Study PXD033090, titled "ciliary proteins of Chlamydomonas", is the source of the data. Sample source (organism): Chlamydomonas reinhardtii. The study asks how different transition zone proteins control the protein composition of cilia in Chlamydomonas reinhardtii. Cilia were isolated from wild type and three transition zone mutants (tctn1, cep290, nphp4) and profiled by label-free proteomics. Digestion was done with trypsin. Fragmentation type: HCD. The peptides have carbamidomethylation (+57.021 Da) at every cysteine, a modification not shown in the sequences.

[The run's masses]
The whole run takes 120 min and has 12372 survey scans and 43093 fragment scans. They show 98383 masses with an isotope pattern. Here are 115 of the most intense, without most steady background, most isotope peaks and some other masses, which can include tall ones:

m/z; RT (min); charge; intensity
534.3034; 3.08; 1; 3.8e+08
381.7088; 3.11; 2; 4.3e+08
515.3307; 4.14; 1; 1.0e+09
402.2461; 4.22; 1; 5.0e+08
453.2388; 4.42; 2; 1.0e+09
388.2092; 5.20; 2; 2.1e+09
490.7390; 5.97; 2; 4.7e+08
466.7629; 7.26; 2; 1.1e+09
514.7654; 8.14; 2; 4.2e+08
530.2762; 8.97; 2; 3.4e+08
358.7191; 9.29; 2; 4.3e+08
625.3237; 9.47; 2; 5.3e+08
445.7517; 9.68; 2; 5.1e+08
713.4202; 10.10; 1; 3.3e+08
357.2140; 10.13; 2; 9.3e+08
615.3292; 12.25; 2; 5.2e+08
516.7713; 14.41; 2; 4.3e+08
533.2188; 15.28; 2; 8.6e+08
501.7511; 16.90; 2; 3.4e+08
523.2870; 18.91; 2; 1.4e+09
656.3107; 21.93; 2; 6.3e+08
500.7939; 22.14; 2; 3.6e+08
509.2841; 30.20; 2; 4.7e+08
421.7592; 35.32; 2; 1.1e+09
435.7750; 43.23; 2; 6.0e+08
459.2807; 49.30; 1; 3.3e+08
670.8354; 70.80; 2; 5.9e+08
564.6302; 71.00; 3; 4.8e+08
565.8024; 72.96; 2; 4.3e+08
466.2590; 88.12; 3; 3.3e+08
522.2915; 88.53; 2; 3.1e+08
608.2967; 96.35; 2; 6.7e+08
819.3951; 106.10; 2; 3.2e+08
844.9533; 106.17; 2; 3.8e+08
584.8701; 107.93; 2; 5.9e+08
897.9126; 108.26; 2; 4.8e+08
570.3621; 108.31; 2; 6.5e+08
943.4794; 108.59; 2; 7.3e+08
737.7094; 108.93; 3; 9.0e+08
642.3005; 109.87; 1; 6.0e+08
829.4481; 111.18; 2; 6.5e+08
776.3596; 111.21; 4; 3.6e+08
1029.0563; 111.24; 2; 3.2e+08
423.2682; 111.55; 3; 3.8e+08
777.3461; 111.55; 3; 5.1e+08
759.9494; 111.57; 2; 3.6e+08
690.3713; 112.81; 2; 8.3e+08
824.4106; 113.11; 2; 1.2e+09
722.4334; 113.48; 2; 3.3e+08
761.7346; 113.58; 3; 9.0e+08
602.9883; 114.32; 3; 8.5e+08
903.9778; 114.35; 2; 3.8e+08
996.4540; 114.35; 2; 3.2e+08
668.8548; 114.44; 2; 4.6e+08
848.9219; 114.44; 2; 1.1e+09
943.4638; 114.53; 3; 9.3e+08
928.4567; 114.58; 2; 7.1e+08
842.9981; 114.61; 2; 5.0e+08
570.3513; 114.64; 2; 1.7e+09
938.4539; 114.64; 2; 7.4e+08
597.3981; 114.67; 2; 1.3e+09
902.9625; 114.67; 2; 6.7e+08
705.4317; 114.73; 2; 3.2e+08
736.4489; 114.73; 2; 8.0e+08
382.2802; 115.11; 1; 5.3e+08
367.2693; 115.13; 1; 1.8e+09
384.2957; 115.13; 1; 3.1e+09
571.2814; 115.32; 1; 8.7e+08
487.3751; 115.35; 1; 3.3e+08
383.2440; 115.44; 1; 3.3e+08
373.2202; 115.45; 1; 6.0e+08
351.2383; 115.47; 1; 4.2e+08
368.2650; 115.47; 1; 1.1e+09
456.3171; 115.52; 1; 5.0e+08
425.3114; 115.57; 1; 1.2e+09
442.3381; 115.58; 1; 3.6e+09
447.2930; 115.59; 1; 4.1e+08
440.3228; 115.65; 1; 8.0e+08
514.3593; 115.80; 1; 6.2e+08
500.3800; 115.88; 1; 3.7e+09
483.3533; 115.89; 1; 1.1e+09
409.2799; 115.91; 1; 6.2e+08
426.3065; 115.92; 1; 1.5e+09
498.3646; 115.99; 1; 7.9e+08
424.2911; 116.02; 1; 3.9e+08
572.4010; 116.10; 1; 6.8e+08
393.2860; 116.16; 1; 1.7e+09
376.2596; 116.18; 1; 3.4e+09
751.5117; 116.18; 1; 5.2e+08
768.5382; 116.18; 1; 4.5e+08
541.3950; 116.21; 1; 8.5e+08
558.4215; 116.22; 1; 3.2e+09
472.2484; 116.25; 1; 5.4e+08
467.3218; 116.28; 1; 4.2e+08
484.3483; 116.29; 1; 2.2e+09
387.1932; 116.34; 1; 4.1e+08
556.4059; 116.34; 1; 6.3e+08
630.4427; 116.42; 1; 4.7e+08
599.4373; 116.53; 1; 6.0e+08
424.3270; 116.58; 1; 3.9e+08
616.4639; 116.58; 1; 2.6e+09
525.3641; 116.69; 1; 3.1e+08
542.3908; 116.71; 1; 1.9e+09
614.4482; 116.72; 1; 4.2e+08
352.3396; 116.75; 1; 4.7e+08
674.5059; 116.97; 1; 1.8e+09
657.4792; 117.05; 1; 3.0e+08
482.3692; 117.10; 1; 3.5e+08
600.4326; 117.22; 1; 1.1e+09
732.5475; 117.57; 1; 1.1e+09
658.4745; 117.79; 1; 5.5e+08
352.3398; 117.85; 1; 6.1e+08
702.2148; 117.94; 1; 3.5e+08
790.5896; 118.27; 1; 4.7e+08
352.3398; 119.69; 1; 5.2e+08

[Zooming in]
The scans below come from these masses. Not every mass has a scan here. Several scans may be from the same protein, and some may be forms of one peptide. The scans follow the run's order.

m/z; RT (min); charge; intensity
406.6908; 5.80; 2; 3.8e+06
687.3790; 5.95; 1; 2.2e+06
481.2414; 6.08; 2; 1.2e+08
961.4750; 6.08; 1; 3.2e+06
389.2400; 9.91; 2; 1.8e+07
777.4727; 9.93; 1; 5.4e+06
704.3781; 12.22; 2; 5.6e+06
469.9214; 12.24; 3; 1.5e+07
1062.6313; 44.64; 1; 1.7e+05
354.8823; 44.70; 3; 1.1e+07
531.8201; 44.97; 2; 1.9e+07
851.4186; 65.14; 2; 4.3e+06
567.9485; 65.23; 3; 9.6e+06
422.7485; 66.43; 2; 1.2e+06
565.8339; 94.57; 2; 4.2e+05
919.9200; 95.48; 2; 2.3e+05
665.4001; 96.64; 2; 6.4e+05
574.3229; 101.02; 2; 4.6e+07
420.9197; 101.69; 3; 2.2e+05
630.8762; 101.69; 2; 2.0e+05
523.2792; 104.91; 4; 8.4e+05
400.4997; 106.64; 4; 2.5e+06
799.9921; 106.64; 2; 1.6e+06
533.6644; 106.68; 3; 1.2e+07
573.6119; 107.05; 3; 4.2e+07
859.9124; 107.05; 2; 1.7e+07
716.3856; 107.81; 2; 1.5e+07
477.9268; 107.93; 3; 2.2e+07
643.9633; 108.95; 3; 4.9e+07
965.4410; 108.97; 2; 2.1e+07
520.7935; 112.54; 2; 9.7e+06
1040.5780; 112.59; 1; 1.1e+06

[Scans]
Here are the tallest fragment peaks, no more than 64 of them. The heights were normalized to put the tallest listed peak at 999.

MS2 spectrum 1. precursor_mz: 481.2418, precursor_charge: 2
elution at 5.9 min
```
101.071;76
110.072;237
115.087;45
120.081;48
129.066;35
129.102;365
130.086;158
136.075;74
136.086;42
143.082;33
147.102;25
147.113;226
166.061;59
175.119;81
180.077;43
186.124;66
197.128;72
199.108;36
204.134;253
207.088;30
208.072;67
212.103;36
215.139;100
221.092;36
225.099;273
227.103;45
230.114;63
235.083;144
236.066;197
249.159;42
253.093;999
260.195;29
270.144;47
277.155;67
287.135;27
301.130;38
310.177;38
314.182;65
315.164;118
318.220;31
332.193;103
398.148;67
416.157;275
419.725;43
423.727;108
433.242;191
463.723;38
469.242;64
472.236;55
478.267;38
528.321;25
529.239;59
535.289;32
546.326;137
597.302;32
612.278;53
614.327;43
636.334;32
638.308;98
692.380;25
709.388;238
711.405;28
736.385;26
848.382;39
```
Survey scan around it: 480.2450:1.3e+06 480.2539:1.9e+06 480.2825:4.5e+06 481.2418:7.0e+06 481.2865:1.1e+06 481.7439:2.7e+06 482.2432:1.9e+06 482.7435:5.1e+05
Proposed peptide: DHYLTQGK
P(correct): 99%
Labelled peaks: 101.071 is immonium Q, 110.072 is immonium H, 129.102 is y1-H2O, 130.086 is y1-NH3, 136.075 is immonium Y, 147.113 is y1, 186.124 is y2-H2O, 197.128 is internal LT-H2O, 204.134 is y2, 212.103 is internal TQ-H2O, 215.139 is internal LT, 225.099 is a2, 230.114 is internal TQ, 235.083 is b2-H2O, 249.159 is internal YL-CO, 253.093 is b2, 277.155 is internal YL, 287.135 is internal TQG, 301.130 is internal HY, 314.182 is y3-H2O, 315.164 is y3-NH3, 332.193 is y3, 398.148 is b3-H2O, 416.157 is b3, 423.727 is y7^2, 433.242 is y4, 472.236 is precursor-H2O^2, 529.239 is b4, 546.326 is y5, 612.278 is b5-H2O, 709.388 is y6

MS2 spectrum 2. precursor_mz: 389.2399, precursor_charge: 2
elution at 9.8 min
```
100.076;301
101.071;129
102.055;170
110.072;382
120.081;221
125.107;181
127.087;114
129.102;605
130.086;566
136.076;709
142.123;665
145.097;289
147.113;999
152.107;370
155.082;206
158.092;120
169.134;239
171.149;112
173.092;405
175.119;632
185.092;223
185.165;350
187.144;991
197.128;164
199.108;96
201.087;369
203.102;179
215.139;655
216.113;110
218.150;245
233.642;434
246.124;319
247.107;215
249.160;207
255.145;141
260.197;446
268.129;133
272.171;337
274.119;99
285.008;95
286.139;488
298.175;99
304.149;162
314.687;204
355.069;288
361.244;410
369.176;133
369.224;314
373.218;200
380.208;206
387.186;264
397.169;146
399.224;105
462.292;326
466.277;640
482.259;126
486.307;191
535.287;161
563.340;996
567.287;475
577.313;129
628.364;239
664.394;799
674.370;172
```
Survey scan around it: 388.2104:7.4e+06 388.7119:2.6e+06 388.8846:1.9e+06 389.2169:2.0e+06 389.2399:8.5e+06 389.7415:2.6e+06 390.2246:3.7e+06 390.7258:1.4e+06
Proposed peptide: LTTTTLK
P(correct): 99%
Labelled peaks: 129.102 is y1-H2O, 130.086 is y1-NH3, 147.113 is y1, 187.144 is a2, 197.128 is b2-H2O, 215.139 is b2, 260.197 is y2, 286.139 is internal TTT-H2O, 298.175 is b3-H2O, 304.149 is internal TTT, 361.244 is y3, 399.224 is b4-H2O, 462.292 is y4, 563.340 is y5, 664.394 is y6

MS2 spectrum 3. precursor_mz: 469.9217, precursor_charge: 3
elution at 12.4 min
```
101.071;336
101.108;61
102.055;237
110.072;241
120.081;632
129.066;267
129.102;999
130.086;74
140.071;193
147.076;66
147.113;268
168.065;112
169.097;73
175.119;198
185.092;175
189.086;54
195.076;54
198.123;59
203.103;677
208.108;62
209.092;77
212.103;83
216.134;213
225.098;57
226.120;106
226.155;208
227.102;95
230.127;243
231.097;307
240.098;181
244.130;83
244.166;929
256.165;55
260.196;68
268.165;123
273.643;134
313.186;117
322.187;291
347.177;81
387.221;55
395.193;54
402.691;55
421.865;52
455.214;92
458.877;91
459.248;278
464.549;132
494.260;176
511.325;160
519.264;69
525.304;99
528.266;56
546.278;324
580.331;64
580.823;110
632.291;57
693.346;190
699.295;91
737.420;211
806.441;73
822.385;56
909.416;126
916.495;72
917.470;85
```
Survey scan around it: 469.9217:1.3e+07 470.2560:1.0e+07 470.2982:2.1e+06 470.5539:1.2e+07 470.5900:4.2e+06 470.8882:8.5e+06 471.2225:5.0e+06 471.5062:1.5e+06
Proposed peptide: TEQPSKPEPAVPK
P(correct): 99%
Labelled peaks: 101.071 is immonium Q, 101.108 is immonium K, 102.055 is immonium E, 129.102 is y1-H2O, 130.086 is y1-NH3, 147.113 is y1, 203.103 is a2, 226.155 is y2-H2O, 231.097 is b2, 244.166 is y2, 256.165 is y5^2, 268.165 is internal PAV, 313.186 is internal PSK, 395.193 is internal PEPA, 494.260 is internal PEPAV, 511.325 is y5, 525.304 is y10^2, 580.331 is y11-H2O^2, 580.823 is y11-NH3^2, 737.420 is y7
Apparently also in the isolation window: EQDKSEFSHFR (3+, m/z 470.55): 175.119 is y1, 322.187 is y2, 459.248 is y3, 546.278 is y4, 693.346 is y5, 822.385 is y6, 909.416 is y7

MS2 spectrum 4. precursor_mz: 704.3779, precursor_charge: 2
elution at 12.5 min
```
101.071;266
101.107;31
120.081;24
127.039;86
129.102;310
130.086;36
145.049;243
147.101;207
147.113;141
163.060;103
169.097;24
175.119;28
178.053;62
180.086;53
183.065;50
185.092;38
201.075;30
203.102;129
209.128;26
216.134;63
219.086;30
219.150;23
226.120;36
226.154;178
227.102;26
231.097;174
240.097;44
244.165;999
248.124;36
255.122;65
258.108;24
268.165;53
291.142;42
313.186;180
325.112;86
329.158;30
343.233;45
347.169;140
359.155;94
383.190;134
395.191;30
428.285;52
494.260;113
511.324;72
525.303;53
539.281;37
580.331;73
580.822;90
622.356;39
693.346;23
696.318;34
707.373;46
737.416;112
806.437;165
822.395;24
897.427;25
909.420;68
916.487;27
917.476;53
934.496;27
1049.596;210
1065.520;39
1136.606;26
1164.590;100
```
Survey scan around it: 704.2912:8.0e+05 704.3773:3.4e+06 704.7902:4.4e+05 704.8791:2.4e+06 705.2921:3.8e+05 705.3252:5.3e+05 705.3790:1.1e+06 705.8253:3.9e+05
Same neutral mass as scan 3, in a different charge state and at about the same time. Shared peaks include that scan's b2, y1, y2, y5, y7 and y10^2.
Proposed peptide: TEQPSKPEPAVPK
P(correct): 99%
Labelled peaks: 101.071 is immonium Q, 101.107 is immonium K, 129.102 is y1-H2O, 130.086 is y1-NH3, 147.113 is y1, 169.097 is internal PA, 185.092 is internal PS, 203.102 is a2, 216.134 is internal SK, 226.120 is internal QP, 226.154 is y2-H2O, 227.102 is internal PE, 231.097 is b2, 240.097 is internal EQ-H2O, 244.165 is y2, 258.108 is internal EQ, 268.165 is internal PAV, 313.186 is internal PSK, 343.233 is y3, 359.155 is b3, 395.191 is internal PEPA, 494.260 is internal PEPAV, 511.324 is y5, 525.303 is y10^2, 539.281 is internal PSKPE, 580.331 is y11-H2O^2, 580.822 is y11-NH3^2, 622.356 is y6-H2O, 737.416 is y7, 897.427 is b8, 1049.596 is y10, 1065.520 is b10, 1164.590 is b11

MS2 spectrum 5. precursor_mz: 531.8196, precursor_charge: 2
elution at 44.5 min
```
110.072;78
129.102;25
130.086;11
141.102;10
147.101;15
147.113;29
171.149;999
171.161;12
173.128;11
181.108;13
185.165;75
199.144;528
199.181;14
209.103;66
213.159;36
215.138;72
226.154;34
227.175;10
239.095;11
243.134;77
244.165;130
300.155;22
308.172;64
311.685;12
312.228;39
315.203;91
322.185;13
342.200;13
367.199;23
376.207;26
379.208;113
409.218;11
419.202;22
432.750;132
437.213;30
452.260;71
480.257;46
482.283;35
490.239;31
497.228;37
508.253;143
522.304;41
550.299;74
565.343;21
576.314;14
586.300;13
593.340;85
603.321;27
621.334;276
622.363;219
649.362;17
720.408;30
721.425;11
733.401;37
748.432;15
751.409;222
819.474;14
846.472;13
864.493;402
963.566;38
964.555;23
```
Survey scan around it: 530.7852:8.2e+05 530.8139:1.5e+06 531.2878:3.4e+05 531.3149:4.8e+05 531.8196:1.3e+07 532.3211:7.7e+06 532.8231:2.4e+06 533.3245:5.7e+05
Proposed peptide: VVLEGLHAPK
P(correct): 99%
Labelled peaks: 110.072 is immonium H, 129.102 is y1-H2O, 130.086 is y1-NH3, 147.113 is y1, 171.149 is a2, 181.108 is internal HA-CO, 185.165 is internal VL-CO, 199.144 is b2, 209.103 is internal HA, 213.159 is internal VL, 215.138 is internal LE-CO, 226.154 is y2-H2O, 243.134 is internal LE, 244.165 is y2, 300.155 is internal LEG, 308.172 is internal GLH, 311.685 is y6^2, 312.228 is b3, 315.203 is y3, 322.185 is internal LHA, 342.200 is internal VLE, 367.199 is y7-H2O^2, 376.207 is y7^2, 379.208 is internal GLHA, 432.750 is y8^2, 437.213 is internal EGLH, 452.260 is y4, 482.283 is y9^2, 565.343 is y5, 622.363 is y6, 733.401 is y7-H2O, 748.432 is b7, 751.409 is y7, 819.474 is b8, 864.493 is y8, 963.566 is y9

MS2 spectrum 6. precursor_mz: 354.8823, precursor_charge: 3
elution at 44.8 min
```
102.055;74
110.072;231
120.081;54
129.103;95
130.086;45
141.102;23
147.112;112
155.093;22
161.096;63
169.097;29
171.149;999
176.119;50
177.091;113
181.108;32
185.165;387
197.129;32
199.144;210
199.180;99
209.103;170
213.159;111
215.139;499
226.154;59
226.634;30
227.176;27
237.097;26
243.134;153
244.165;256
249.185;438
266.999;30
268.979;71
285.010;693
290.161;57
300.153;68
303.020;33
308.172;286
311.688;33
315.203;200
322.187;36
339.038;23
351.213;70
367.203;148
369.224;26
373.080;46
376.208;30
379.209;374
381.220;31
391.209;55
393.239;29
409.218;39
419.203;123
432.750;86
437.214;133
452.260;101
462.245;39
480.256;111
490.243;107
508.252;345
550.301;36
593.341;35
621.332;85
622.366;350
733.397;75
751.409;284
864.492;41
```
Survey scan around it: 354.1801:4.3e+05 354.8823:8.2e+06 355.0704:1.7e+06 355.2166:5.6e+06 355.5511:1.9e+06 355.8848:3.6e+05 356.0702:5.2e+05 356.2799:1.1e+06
Same neutral mass as scan 5, at another charge and at about the same time. Shared peaks include scan 5's y3, y4, y6, y6^2, y7, y7^2, y8 and y8^2.
Proposed peptide: VVLEGLHAPK
P(correct): 99%
Labelled peaks: 102.055 is immonium E, 110.072 is immonium H, 129.103 is y1-H2O, 130.086 is y1-NH3, 147.112 is y1, 171.149 is a2, 199.144 is b2, 226.154 is y2-H2O, 226.634 is y4^2, 244.165 is y2, 300.153 is internal LEG, 308.172 is internal GLH, 311.688 is y6^2, 315.203 is y3, 322.187 is internal LHA, 367.203 is y7-H2O^2, 376.208 is y7^2, 379.209 is internal GLHA, 432.750 is y8^2, 437.214 is internal EGLH, 452.260 is y4, 622.366 is y6, 733.397 is y7-H2O, 751.409 is y7, 864.492 is y8

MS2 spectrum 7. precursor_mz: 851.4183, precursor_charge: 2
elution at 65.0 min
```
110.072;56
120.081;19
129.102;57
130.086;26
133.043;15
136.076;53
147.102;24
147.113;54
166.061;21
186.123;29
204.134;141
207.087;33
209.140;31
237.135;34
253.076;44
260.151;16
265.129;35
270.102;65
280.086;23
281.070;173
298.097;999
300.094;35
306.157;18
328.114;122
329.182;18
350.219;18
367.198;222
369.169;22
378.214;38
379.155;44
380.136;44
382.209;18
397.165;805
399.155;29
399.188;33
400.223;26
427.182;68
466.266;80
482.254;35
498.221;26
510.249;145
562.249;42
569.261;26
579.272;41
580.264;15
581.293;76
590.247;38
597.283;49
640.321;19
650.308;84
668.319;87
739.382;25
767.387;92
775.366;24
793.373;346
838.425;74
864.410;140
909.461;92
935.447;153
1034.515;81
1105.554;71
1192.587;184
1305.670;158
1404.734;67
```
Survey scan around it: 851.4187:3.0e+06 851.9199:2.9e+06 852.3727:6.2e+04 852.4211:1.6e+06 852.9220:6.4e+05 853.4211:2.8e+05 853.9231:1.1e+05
Proposed peptide: CHVISAVAAPDDVYGK
P(correct): 99%
Labelled peaks: 110.072 is immonium H, 129.102 is y1-H2O, 130.086 is y1-NH3, 133.043 is a1, 136.076 is immonium Y, 147.113 is y1, 186.123 is y2-H2O, 204.134 is y2, 209.140 is internal HV-CO, 237.135 is internal HV, 270.102 is a2, 280.086 is b2-H2O, 298.097 is b2, 328.114 is internal PDD, 329.182 is internal SAVA, 350.219 is internal HVI, 367.198 is y3, 369.169 is a3, 379.155 is b3-H2O, 397.165 is b3, 427.182 is internal PDDV, 466.266 is y4, 482.254 is a4, 510.249 is b4, 579.272 is b5-H2O, 581.293 is y5, 590.247 is internal PDDVY, 597.283 is b5, 640.321 is a6, 650.308 is b6-H2O, 668.319 is b6, 767.387 is b7, 775.366 is y7-H2O, 793.373 is y7, 838.425 is b8, 864.410 is y8, 909.461 is b9, 935.447 is y9, 1034.515 is y10, 1105.554 is y11, 1192.587 is y12, 1305.670 is y13, 1404.734 is y14

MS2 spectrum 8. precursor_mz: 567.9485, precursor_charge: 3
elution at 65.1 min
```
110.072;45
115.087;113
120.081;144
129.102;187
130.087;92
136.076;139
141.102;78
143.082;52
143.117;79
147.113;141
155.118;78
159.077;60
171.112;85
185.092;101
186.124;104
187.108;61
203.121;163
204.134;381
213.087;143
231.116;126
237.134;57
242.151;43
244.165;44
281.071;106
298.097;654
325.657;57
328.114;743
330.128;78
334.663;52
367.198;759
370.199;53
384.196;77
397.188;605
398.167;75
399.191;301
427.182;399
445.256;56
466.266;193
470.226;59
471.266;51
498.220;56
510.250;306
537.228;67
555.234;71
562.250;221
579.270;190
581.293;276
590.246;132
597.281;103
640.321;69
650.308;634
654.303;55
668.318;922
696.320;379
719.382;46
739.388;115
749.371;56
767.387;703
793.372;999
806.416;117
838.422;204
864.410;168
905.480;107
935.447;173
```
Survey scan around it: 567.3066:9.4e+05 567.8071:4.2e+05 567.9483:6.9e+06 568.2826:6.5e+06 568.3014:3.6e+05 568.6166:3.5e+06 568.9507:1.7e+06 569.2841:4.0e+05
The same neutral mass as scan 7, in a different charge state and at about the same time. Recurring here: scan 7's y1, y2, y3, y4, y5, y7, y8 and y9.
Proposed peptide: CHVISAVAAPDDVYGK
P(correct): 99%
Labelled peaks: 110.072 is immonium H, 115.087 is internal AA-CO, 129.102 is y1-H2O, 130.087 is y1-NH3, 136.076 is immonium Y, 143.082 is internal AA, 143.117 is internal AV-CO, 147.113 is y1, 159.077 is internal SA, 171.112 is internal AV, 185.092 is internal PD-CO, 186.124 is y2-H2O, 187.108 is y2-NH3, 204.134 is y2, 213.087 is internal PD, 237.134 is internal HV, 242.151 is internal AVA, 298.097 is b2, 325.657 is b6-H2O^2, 328.114 is internal PDD, 330.128 is internal DDV, 334.663 is b6^2, 367.198 is y3, 384.196 is b7^2, 397.188 is y7^2, 427.182 is internal PDDV, 466.266 is y4, 510.250 is b4, 579.270 is b5-H2O, 581.293 is y5, 590.246 is internal PDDVY, 597.281 is b5, 640.321 is a6, 650.308 is b6-H2O, 668.318 is b6, 696.320 is y6, 739.388 is a7, 749.371 is b7-H2O, 767.387 is b7, 793.372 is y7, 838.422 is b8, 864.410 is y8, 935.447 is y9

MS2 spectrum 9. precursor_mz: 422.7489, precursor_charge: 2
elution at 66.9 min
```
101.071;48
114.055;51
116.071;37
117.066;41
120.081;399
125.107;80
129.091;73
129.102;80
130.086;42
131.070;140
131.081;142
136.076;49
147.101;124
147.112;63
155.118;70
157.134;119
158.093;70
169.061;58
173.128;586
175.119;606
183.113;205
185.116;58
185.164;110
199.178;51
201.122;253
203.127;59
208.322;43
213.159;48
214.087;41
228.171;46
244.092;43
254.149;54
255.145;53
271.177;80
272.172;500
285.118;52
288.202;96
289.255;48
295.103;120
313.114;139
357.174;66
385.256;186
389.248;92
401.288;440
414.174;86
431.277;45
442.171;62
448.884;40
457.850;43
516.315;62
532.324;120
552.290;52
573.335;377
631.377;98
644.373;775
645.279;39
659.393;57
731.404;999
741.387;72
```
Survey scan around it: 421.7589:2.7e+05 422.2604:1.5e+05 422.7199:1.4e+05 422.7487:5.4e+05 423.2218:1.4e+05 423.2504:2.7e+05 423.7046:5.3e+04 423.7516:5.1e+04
Proposed peptide: LSAGDLLR
P(correct): 99%
Labelled peaks: 158.093 is y1-NH3, 173.128 is a2, 175.119 is y1, 183.113 is b2-H2O, 201.122 is b2, 244.092 is internal AGD, 254.149 is b3-H2O, 271.177 is y2-NH3, 288.202 is y2, 357.174 is internal AGDL, 401.288 is y3, 516.315 is y4, 573.335 is y5, 644.373 is y6, 731.404 is y7

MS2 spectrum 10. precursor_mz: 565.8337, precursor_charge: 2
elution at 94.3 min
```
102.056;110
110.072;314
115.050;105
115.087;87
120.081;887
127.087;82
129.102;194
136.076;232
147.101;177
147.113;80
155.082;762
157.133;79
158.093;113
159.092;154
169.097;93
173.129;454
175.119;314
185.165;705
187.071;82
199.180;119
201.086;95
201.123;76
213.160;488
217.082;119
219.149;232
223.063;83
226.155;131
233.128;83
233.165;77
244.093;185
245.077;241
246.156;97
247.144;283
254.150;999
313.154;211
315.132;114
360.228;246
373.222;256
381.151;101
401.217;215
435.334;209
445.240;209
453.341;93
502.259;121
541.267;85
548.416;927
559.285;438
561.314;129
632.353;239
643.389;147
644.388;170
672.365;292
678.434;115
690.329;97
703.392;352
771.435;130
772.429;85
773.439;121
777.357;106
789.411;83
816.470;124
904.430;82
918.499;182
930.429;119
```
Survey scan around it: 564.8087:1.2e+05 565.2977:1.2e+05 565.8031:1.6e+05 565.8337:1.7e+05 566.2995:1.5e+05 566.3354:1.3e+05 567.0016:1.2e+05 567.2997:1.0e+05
Proposed peptide: IVFVLGGPGSGK
P(correct): 99%
Labelled peaks: 120.081 is immonium F, 129.102 is y1-H2O, 147.113 is y1, 185.165 is a2, 213.160 is b2, 360.228 is b3, 445.240 is y5, 502.259 is y6, 541.267 is y7-H2O, 559.285 is y7, 672.365 is y8, 771.435 is y9, 918.499 is y10

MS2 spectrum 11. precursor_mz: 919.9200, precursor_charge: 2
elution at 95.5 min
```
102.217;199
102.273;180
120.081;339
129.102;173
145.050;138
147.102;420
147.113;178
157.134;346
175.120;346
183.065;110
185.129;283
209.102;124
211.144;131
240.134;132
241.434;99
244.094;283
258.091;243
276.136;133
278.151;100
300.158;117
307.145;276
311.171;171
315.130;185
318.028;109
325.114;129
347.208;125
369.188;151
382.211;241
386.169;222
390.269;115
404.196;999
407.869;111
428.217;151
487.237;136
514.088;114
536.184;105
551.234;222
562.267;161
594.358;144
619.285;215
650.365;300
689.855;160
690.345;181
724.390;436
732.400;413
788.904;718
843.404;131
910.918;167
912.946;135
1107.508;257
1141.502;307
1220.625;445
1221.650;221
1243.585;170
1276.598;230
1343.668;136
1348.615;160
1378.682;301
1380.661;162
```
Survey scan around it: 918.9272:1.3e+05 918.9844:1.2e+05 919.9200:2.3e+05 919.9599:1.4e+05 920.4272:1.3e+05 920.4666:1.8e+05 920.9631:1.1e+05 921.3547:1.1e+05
Proposed peptide: ALDQAAQFENSIM[Oxidation]PCK
P(correct): 70%
Labelled peaks: 120.081 is immonium F, 129.102 is y1-H2O, 147.113 is y1, 157.134 is a2, 185.129 is b2, 300.158 is b3, 307.145 is y2, 315.130 is internal DQA, 386.169 is internal DQAA, 404.196 is y3, 428.217 is b4, 487.237 is y4-CH4SO, 551.234 is y4, 910.918 is precursor-H2O^2, 1141.502 is y9, 1276.598 is y11-CH4SO

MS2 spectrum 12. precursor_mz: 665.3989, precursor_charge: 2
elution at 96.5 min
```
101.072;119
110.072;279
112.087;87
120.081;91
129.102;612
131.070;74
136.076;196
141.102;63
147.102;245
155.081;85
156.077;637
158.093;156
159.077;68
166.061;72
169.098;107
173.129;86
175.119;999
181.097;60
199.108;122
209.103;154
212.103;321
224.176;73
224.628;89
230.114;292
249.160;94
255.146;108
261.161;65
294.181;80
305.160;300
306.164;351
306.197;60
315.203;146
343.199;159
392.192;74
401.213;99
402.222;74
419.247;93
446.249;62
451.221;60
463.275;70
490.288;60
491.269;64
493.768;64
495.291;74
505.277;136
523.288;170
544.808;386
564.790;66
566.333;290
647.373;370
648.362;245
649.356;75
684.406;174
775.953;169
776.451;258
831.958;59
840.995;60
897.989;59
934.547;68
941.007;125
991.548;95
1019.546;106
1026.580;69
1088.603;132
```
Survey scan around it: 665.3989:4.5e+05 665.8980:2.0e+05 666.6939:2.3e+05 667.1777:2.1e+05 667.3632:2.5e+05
Proposed peptide: KLPGGPTLPLTVH
P(correct): 99%
Labelled peaks: 110.072 is immonium H, 156.077 is y1, 224.176 is b2-H2O, 255.146 is y2, 544.808 is y11^2, 566.333 is y5, 934.547 is y9, 991.548 is y10, 1088.603 is y11

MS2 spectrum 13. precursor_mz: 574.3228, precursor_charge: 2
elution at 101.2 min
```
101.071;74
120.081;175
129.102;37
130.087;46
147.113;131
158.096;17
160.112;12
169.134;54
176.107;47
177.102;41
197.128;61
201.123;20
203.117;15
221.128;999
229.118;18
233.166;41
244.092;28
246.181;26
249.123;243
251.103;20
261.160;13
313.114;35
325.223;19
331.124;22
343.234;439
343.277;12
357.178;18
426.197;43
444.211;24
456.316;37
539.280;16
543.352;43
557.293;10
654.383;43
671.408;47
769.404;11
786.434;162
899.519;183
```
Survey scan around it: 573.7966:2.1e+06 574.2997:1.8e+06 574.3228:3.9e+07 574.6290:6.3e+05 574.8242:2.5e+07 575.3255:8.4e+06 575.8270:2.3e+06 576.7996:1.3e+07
Proposed peptide: TFLDQSLPVK
P(correct): 99%
Labelled peaks: 101.071 is immonium Q, 120.081 is immonium F, 129.102 is y1-H2O, 130.087 is y1-NH3, 147.113 is y1, 169.134 is internal PV-CO, 197.128 is internal PV, 201.123 is internal SL, 221.128 is a2, 229.118 is internal LD, 233.166 is internal FL-CO, 244.092 is internal DQ, 246.181 is y2, 249.123 is b2, 261.160 is internal FL, 313.114 is internal DQS-H2O, 325.223 is y3-H2O, 331.124 is internal DQS, 343.234 is y3, 357.178 is internal LDQ, 444.211 is internal LDQS, 456.316 is y4, 543.352 is y5, 654.383 is y6-NH3, 671.408 is y6, 769.404 is y7-NH3, 786.434 is y7, 899.519 is y8

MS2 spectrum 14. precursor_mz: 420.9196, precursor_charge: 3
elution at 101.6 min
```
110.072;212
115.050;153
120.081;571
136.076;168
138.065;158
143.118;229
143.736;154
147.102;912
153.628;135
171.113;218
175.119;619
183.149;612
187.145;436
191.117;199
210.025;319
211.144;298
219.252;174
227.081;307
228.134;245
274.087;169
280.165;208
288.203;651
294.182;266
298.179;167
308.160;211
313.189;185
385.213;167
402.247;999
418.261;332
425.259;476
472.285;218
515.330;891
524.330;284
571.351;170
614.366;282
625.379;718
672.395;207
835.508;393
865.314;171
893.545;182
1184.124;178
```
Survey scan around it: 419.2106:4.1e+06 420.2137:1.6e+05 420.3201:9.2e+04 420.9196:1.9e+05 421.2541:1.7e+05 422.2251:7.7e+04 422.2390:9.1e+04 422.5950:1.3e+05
Proposed peptide: GGPTLPLTVHLR
P(correct): 99%
Labelled peaks: 110.072 is immonium H, 115.050 is b2, 175.119 is y1, 288.203 is y2, 313.189 is y5^2, 418.261 is y7^2, 425.259 is y3, 524.330 is y4, 625.379 is y5, 835.508 is y7

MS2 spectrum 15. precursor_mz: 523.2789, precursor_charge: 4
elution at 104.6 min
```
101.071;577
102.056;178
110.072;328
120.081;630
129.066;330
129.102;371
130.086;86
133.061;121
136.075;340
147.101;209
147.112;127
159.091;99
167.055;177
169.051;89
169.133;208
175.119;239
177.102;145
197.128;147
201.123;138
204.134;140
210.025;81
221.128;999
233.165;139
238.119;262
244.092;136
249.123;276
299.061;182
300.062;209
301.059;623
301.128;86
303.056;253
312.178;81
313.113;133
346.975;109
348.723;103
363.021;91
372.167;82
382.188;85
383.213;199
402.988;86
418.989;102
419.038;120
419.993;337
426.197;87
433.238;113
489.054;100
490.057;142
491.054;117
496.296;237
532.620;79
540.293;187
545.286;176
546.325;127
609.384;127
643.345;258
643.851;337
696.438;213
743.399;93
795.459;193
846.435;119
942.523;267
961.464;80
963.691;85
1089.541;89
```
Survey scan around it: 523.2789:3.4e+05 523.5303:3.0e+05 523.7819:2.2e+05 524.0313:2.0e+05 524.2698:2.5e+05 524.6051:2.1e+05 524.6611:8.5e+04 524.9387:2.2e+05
Against scan 1, this peptide measures about 1128.62 Da heavier. Shared peaks include scan 1's y1, y2, y4 and y5.
Proposed peptide: TFLDQSLPVKDHYLTQGK
P(correct): 99%
Labelled peaks: 101.071 is immonium Q, 110.072 is immonium H, 120.081 is immonium F, 129.102 is y1-H2O, 130.086 is y1-NH3, 136.075 is immonium Y, 147.112 is y1, 204.134 is y2, 221.128 is a2, 249.123 is b2, 433.238 is y4, 545.286 is y9^2, 546.325 is y5, 643.345 is y11^2, 643.851 is y11^2 M+1, 743.399 is y13^2, 846.435 is y7, 961.464 is y8

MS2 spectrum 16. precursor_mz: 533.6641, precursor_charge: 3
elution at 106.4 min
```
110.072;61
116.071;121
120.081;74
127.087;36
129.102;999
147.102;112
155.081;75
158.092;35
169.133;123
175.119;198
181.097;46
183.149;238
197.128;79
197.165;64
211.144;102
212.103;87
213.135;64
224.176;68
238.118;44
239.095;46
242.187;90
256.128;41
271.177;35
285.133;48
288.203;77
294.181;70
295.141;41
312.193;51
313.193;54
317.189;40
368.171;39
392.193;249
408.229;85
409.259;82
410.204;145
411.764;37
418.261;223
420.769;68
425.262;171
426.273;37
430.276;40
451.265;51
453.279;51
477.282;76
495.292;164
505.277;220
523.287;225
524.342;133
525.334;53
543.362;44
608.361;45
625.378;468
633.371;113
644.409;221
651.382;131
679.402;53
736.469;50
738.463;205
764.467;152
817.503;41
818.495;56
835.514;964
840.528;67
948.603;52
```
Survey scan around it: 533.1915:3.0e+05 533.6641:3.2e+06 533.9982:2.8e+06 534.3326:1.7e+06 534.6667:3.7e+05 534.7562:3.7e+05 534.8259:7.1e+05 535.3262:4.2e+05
Against scan 12, this peptide measures about 269.19 Da heavier. Shifted by that mass, divided by the ion's charge: scan 12's y1 to 425.262 (y3 here), y5 to 835.514 (y7 here), y11^2 to 679.402 (y13^2 here).
Proposed peptide: KLPGGPTLPLTVHLR
P(correct): 99%
Labelled peaks: 110.072 is immonium H, 127.087 is internal PG-CO, 155.081 is internal PG, 158.092 is y1-NH3, 175.119 is y1, 183.149 is internal LP-CO, 211.144 is internal LP, 212.103 is internal PGG, 213.135 is y3^2, 224.176 is b2-H2O, 238.118 is internal GPT-H2O, 242.187 is b2, 256.128 is internal GPT, 271.177 is y2-NH3, 288.203 is y2, 294.181 is internal PTL-H2O, 312.193 is internal PTL, 313.193 is y5^2, 317.189 is b7-H2O^2, 409.259 is y7-H2O^2, 410.204 is internal PGGPT, 418.261 is y7^2, 425.262 is y3, 451.265 is internal LTVH, 453.279 is b5, 523.287 is internal PGGPTL, 625.378 is y5, 633.371 is b7-H2O, 651.382 is b7, 679.402 is y13^2, 736.469 is a8, 738.463 is y6, 764.467 is b8, 817.503 is y7-H2O, 818.495 is y7-NH3, 835.514 is y7, 948.603 is y8

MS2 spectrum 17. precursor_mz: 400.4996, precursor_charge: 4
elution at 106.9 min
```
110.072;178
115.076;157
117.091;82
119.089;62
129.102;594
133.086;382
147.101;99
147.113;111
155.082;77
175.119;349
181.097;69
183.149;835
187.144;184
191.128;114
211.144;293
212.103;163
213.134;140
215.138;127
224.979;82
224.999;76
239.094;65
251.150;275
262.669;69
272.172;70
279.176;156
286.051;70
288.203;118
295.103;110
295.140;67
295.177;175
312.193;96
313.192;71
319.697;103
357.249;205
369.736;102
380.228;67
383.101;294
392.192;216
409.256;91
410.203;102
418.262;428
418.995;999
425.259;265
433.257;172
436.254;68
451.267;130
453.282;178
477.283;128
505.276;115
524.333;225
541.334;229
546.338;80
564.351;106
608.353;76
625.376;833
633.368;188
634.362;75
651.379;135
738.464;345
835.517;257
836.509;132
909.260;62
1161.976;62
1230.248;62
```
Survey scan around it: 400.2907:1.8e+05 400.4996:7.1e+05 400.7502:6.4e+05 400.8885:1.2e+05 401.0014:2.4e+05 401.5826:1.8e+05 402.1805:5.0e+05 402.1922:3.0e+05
The same neutral mass as scan 16, at another charge and at about the same time. Recurring here: scan 16's y2, y3, y3^2, y5, y5^2, y6, y7 and y7^2.
Proposed peptide: KLPGGPTLPLTVHLR
P(correct): 99%
Labelled peaks: 110.072 is immonium H, 175.119 is y1, 212.103 is internal PGG, 213.134 is y3^2, 262.669 is y4^2, 279.176 is y7^3, 288.203 is y2, 312.193 is internal PTL, 313.192 is y5^2, 369.736 is y6^2, 409.256 is y7-H2O^2, 410.203 is internal PGGPT, 418.262 is y7^2, 425.259 is y3, 436.254 is b5-NH3, 451.267 is internal LTVH, 453.282 is b5, 524.333 is y4, 608.353 is y5-NH3, 625.376 is y5, 633.368 is b7-H2O, 634.362 is b7-NH3, 651.379 is b7, 738.464 is y6, 835.517 is y7

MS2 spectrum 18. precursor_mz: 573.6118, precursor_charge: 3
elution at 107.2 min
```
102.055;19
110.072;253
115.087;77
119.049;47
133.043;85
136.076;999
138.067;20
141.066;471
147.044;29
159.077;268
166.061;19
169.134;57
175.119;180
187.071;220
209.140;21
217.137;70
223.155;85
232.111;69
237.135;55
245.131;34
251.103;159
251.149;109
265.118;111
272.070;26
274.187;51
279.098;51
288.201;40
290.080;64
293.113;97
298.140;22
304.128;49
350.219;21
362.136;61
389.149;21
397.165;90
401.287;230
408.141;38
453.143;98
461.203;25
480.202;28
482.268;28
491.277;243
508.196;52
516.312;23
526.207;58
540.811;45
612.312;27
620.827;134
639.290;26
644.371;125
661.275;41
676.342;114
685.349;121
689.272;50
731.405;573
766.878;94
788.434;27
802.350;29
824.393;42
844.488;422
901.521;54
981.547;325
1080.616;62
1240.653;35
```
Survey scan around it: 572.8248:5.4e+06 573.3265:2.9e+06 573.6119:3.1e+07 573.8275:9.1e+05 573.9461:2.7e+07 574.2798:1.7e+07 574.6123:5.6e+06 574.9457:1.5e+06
Relative to scan 9, this peptide measures about 874.33 Da heavier. Shared peaks include that scan's y1, y2, y3, y4, y6 and y7.
Proposed peptide: ADYECVHLSAGDLLR
P(correct): 99%
Labelled peaks: 102.055 is immonium E, 110.072 is immonium H, 133.043 is immonium C(cam), 136.076 is immonium Y, 159.077 is a2, 175.119 is y1, 187.071 is b2, 209.140 is internal VH-CO, 223.155 is internal HL-CO, 237.135 is internal VH, 251.103 is internal DY-CO, 251.149 is internal HL, 265.118 is internal YE-CO, 272.070 is internal EC-H2O, 279.098 is internal DY, 288.201 is y2, 290.080 is internal EC, 293.113 is internal YE, 350.219 is internal VHL, 389.149 is internal ECV, 397.165 is internal CVH, 401.287 is y3, 408.141 is internal DYE, 453.143 is internal YEC, 482.268 is y9-H2O^2, 491.277 is y9^2, 516.312 is y4, 526.207 is internal ECVH, 540.811 is y10^2, 612.312 is y11-NH3^2, 620.827 is y11^2, 644.371 is y6, 676.342 is y12-H2O^2, 685.349 is y12^2, 731.405 is y7, 766.878 is y13^2, 824.393 is y14^2, 844.488 is y8, 981.547 is y9, 1080.616 is y10, 1240.653 is y11

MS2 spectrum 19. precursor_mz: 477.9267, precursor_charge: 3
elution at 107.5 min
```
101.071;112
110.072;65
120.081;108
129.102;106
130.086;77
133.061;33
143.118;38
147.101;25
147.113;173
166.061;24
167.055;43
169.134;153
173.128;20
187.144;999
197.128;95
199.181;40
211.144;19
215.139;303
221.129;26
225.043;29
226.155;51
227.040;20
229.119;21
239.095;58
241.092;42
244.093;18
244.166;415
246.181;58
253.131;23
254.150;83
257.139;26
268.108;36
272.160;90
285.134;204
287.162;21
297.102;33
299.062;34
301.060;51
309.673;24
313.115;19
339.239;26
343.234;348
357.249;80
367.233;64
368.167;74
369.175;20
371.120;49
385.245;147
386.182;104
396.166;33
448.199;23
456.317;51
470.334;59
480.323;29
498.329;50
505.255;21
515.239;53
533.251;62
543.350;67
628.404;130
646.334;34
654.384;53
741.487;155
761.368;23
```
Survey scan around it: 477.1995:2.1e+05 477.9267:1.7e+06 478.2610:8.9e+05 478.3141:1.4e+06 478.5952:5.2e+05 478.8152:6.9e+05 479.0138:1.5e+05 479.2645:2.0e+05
Compared with scan 13, this peptide measures about 284.13 Da heavier. Recurring here: scan 13's y1, y2, y3, y4 and y5. Moved by the same mass: that scan's b2 to 533.251 (b4 here).
Proposed peptide: FHTFLDQSLPVK
P(correct): 99%
Labelled peaks: 101.071 is immonium Q, 110.072 is immonium H, 120.081 is immonium F, 129.102 is y1-H2O, 130.086 is y1-NH3, 147.113 is y1, 246.181 is y2, 257.139 is a2, 285.134 is b2, 343.234 is y3, 368.167 is b3-H2O, 386.182 is b3, 456.317 is y4, 505.255 is a4, 515.239 is b4-H2O, 533.251 is b4, 543.350 is y5, 646.334 is b5, 654.384 is y6-NH3, 761.368 is b6

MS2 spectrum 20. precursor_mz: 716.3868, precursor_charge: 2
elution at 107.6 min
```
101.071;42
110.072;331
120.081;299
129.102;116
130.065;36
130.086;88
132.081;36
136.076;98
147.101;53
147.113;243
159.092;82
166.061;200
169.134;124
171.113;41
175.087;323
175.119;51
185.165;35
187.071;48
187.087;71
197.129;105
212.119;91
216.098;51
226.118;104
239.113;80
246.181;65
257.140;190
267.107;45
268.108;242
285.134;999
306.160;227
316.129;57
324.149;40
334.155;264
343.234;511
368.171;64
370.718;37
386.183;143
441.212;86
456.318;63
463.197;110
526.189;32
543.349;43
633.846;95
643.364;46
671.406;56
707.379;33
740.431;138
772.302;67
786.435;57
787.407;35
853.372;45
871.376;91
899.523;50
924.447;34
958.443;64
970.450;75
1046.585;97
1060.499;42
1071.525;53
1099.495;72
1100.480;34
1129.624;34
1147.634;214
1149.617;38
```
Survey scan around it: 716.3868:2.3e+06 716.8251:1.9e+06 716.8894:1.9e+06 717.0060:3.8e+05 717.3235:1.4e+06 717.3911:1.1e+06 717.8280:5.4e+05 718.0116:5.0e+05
Same neutral mass as scan 19, at another charge and at about the same time. The peaks in common include scan 19's b2, b3, y1, y2, y3, y4 and y5.
Proposed peptide: FHTFLDQSLPVK
P(correct): 99%
Labelled peaks: 101.071 is immonium Q, 110.072 is immonium H, 120.081 is immonium F, 129.102 is y1-H2O, 130.086 is y1-NH3, 147.113 is y1, 169.134 is internal PV-CO, 197.129 is internal PV, 216.098 is internal QS, 239.113 is internal HT, 246.181 is y2, 257.140 is a2, 285.134 is b2, 343.234 is y3, 368.171 is b3-H2O, 386.183 is b3, 456.318 is y4, 543.349 is y5, 633.846 is y11-H2O^2, 671.406 is y6, 707.379 is precursor-H2O^2, 786.435 is y7, 899.523 is y8, 958.443 is b8-H2O, 1046.585 is y9, 1071.525 is b9-H2O, 1129.624 is y10-H2O, 1147.634 is y10

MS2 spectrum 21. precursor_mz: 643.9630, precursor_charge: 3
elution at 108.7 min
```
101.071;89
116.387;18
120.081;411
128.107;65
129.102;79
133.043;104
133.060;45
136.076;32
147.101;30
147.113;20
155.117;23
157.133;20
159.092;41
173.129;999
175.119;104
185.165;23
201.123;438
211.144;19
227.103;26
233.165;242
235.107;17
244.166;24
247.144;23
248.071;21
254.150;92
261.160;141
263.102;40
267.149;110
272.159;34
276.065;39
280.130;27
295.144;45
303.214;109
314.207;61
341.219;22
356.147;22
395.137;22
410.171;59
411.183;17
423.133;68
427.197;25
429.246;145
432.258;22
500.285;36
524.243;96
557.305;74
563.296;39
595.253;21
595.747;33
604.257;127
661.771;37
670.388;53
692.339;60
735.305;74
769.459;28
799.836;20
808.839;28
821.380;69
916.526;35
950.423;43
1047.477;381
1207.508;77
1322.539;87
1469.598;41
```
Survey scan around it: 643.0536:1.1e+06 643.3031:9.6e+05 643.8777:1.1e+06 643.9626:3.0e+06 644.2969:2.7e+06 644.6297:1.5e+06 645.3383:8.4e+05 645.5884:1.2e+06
Proposed peptide: TVLFFDCPEEEMEKR
P(correct): 99%
Labelled peaks: 120.081 is immonium F, 133.043 is immonium C(cam), 173.129 is a2, 175.119 is y1, 201.123 is b2, 227.103 is internal PE, 233.165 is internal LF-CO, 235.107 is internal FD-CO, 248.071 is internal DC-CO, 261.160 is internal LF, 263.102 is internal FD, 267.149 is internal FF-CO, 276.065 is internal DC, 295.144 is internal FF, 303.214 is y2, 314.207 is b3, 356.147 is internal PEE, 410.171 is internal FFD, 423.133 is internal FDC, 432.258 is y3, 524.243 is y8^2, 563.296 is y4, 595.253 is y9-H2O^2, 595.747 is y9-NH3^2, 604.257 is y9^2, 661.771 is y10^2, 692.339 is y5, 735.305 is y11^2, 799.836 is y12-H2O^2, 808.839 is y12^2, 821.380 is y6, 950.423 is y7, 1047.477 is y8, 1207.508 is y9, 1322.539 is y10, 1469.598 is y11

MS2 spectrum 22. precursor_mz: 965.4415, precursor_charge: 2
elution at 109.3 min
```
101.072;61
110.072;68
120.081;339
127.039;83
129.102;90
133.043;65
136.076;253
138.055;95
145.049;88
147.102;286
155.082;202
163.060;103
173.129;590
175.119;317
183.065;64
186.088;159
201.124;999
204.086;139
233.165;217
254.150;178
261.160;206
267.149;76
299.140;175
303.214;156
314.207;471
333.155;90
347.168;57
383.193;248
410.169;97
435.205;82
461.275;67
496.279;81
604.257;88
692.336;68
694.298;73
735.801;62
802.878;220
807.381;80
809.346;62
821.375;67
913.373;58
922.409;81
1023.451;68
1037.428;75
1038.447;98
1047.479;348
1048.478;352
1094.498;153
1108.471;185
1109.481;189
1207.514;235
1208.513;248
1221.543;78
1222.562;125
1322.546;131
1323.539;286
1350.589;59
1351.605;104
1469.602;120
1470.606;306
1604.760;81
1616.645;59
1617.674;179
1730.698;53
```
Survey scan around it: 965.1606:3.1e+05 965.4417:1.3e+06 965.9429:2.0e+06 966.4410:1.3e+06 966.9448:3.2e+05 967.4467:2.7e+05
The same neutral mass as scan 21, in a different charge state. Recurring here: scan 21's y2, y5, y6, y8, y9, y9^2, y10 and y11.
Proposed peptide: TVLFFDCPEEEMEKR
P(correct): 99%
Labelled peaks: 120.081 is immonium F, 133.043 is immonium C(cam), 173.129 is a2, 175.119 is y1, 201.124 is b2, 233.165 is internal LF-CO, 261.160 is internal LF, 303.214 is y2, 314.207 is b3, 410.169 is internal FFD, 461.275 is b4, 604.257 is y9^2, 692.336 is y5, 821.375 is y6, 1047.479 is y8, 1048.478 is y8 M+1, 1207.514 is y9, 1208.513 is y9 M+1, 1322.546 is y10, 1469.602 is y11

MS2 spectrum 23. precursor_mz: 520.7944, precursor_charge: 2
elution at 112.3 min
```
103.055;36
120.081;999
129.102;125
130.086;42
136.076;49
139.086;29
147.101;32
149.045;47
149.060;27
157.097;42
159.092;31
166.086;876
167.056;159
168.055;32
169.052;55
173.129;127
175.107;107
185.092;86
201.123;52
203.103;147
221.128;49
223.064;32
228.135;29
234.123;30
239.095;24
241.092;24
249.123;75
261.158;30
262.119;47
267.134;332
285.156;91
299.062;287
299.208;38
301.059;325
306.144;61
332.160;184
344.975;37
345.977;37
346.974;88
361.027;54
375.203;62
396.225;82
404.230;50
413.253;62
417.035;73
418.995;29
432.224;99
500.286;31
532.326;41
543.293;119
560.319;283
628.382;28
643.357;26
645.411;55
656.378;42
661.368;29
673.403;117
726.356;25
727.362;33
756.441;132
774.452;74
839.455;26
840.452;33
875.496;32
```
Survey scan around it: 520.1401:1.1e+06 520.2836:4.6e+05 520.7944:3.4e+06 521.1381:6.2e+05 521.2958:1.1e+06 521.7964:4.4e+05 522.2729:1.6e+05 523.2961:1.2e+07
Proposed peptide: KGLNFITTF
P(correct): 99%
Labelled peaks: 120.081 is immonium F, 166.086 is y1, 175.107 is internal TT-CO, 185.092 is internal TT-H2O, 203.103 is internal TT, 228.135 is internal LN, 234.123 is internal NF-CO, 249.123 is y2-H2O, 261.158 is internal FI, 262.119 is internal NF, 267.134 is y2, 285.156 is internal GLN, 299.208 is b3, 375.203 is internal LNF, 396.225 is b4-NH3, 413.253 is b4, 432.224 is internal GLNF, 532.326 is a5, 543.293 is b5-NH3, 560.319 is b5, 645.411 is a6, 656.378 is b6-NH3, 673.403 is b6, 756.441 is b7-H2O, 774.452 is b7, 875.496 is b8

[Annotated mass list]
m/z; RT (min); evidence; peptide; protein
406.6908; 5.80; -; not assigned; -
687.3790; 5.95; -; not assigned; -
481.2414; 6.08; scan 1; DHYLTQGK; adenylate kinase (A0A2K3E6L7)
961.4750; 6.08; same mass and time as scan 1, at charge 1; DHYLTQGK; adenylate kinase (A0A2K3E6L7)
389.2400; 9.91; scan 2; LTTTTLK; ODA2
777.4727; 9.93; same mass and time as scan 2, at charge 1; LTTTTLK; ODA2
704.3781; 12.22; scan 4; TEQPSKPEPAVPK; adenylate kinase (A0A2K3E6L7)
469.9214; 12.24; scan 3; TEQPSKPEPAVPK; adenylate kinase (A0A2K3E6L7)
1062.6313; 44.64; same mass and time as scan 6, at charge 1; VVLEGLHAPK; adenylate kinase (A0A2K3E6L7)
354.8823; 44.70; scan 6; VVLEGLHAPK; adenylate kinase (A0A2K3E6L7)
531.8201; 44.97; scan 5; VVLEGLHAPK; adenylate kinase (A0A2K3E6L7)
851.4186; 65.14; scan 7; CHVISAVAAPDDVYGK; adenylate kinase (A0A2K3E6L7)
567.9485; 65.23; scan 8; CHVISAVAAPDDVYGK; adenylate kinase (A0A2K3E6L7)
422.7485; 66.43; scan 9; LSAGDLLR; adenylate kinase (A0A2K3E6L7)
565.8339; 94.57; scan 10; IVFVLGGPGSGK; adenylate kinase (A0A2K3E6L7)
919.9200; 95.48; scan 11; ALDQAAQFENSIM[Oxidation]PCK (uncertain); adenylate kinase (A0A2K3E6L7), if the peptide is right
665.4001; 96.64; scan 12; KLPGGPTLPLTVH; ODA2
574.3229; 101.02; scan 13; TFLDQSLPVK; adenylate kinase (A0A2K3E6L7)
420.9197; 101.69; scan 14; GGPTLPLTVHLR; ODA2
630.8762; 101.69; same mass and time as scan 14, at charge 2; GGPTLPLTVHLR; ODA2
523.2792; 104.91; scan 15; TFLDQSLPVKDHYLTQGK; adenylate kinase (A0A2K3E6L7)
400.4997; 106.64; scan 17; KLPGGPTLPLTVHLR; ODA2
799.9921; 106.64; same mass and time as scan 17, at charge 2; KLPGGPTLPLTVHLR; ODA2
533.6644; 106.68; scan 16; KLPGGPTLPLTVHLR; ODA2
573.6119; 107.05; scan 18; ADYECVHLSAGDLLR; adenylate kinase (A0A2K3E6L7)
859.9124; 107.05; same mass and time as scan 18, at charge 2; ADYECVHLSAGDLLR; adenylate kinase (A0A2K3E6L7)
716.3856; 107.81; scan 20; FHTFLDQSLPVK; adenylate kinase (A0A2K3E6L7)
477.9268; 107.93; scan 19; FHTFLDQSLPVK; adenylate kinase (A0A2K3E6L7)
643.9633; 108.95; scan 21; TVLFFDCPEEEMEKR; adenylate kinase (A0A2K3E6L7)
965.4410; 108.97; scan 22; TVLFFDCPEEEMEKR; adenylate kinase (A0A2K3E6L7)
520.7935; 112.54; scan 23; KGLNFITTF; ODA2
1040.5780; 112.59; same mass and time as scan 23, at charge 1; KGLNFITTF; ODA2

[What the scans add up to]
- Scans 1, 3, 4, 5, 6, 7, 8, 9, 10, 13, 15, 18, 19, 20, 21 and 22: 11 peptides of adenylate kinase (CHLRE_01g029750v5, A0A2K3E6L7). These scans cover residues 8-20, 63-74, 83-97, 165-179, 201-236 and 239-248 of its 1747 residues. Scan 11 may belong here too.
- Scans 2, 12, 14, 16, 17 and 23: 5 peptides of Dynein gamma chain, flagellar outer arm (ODA2, Q39575). These scans cover residues 4237-4251, 4263-4269 and 4454-4462 of its 4485 residues.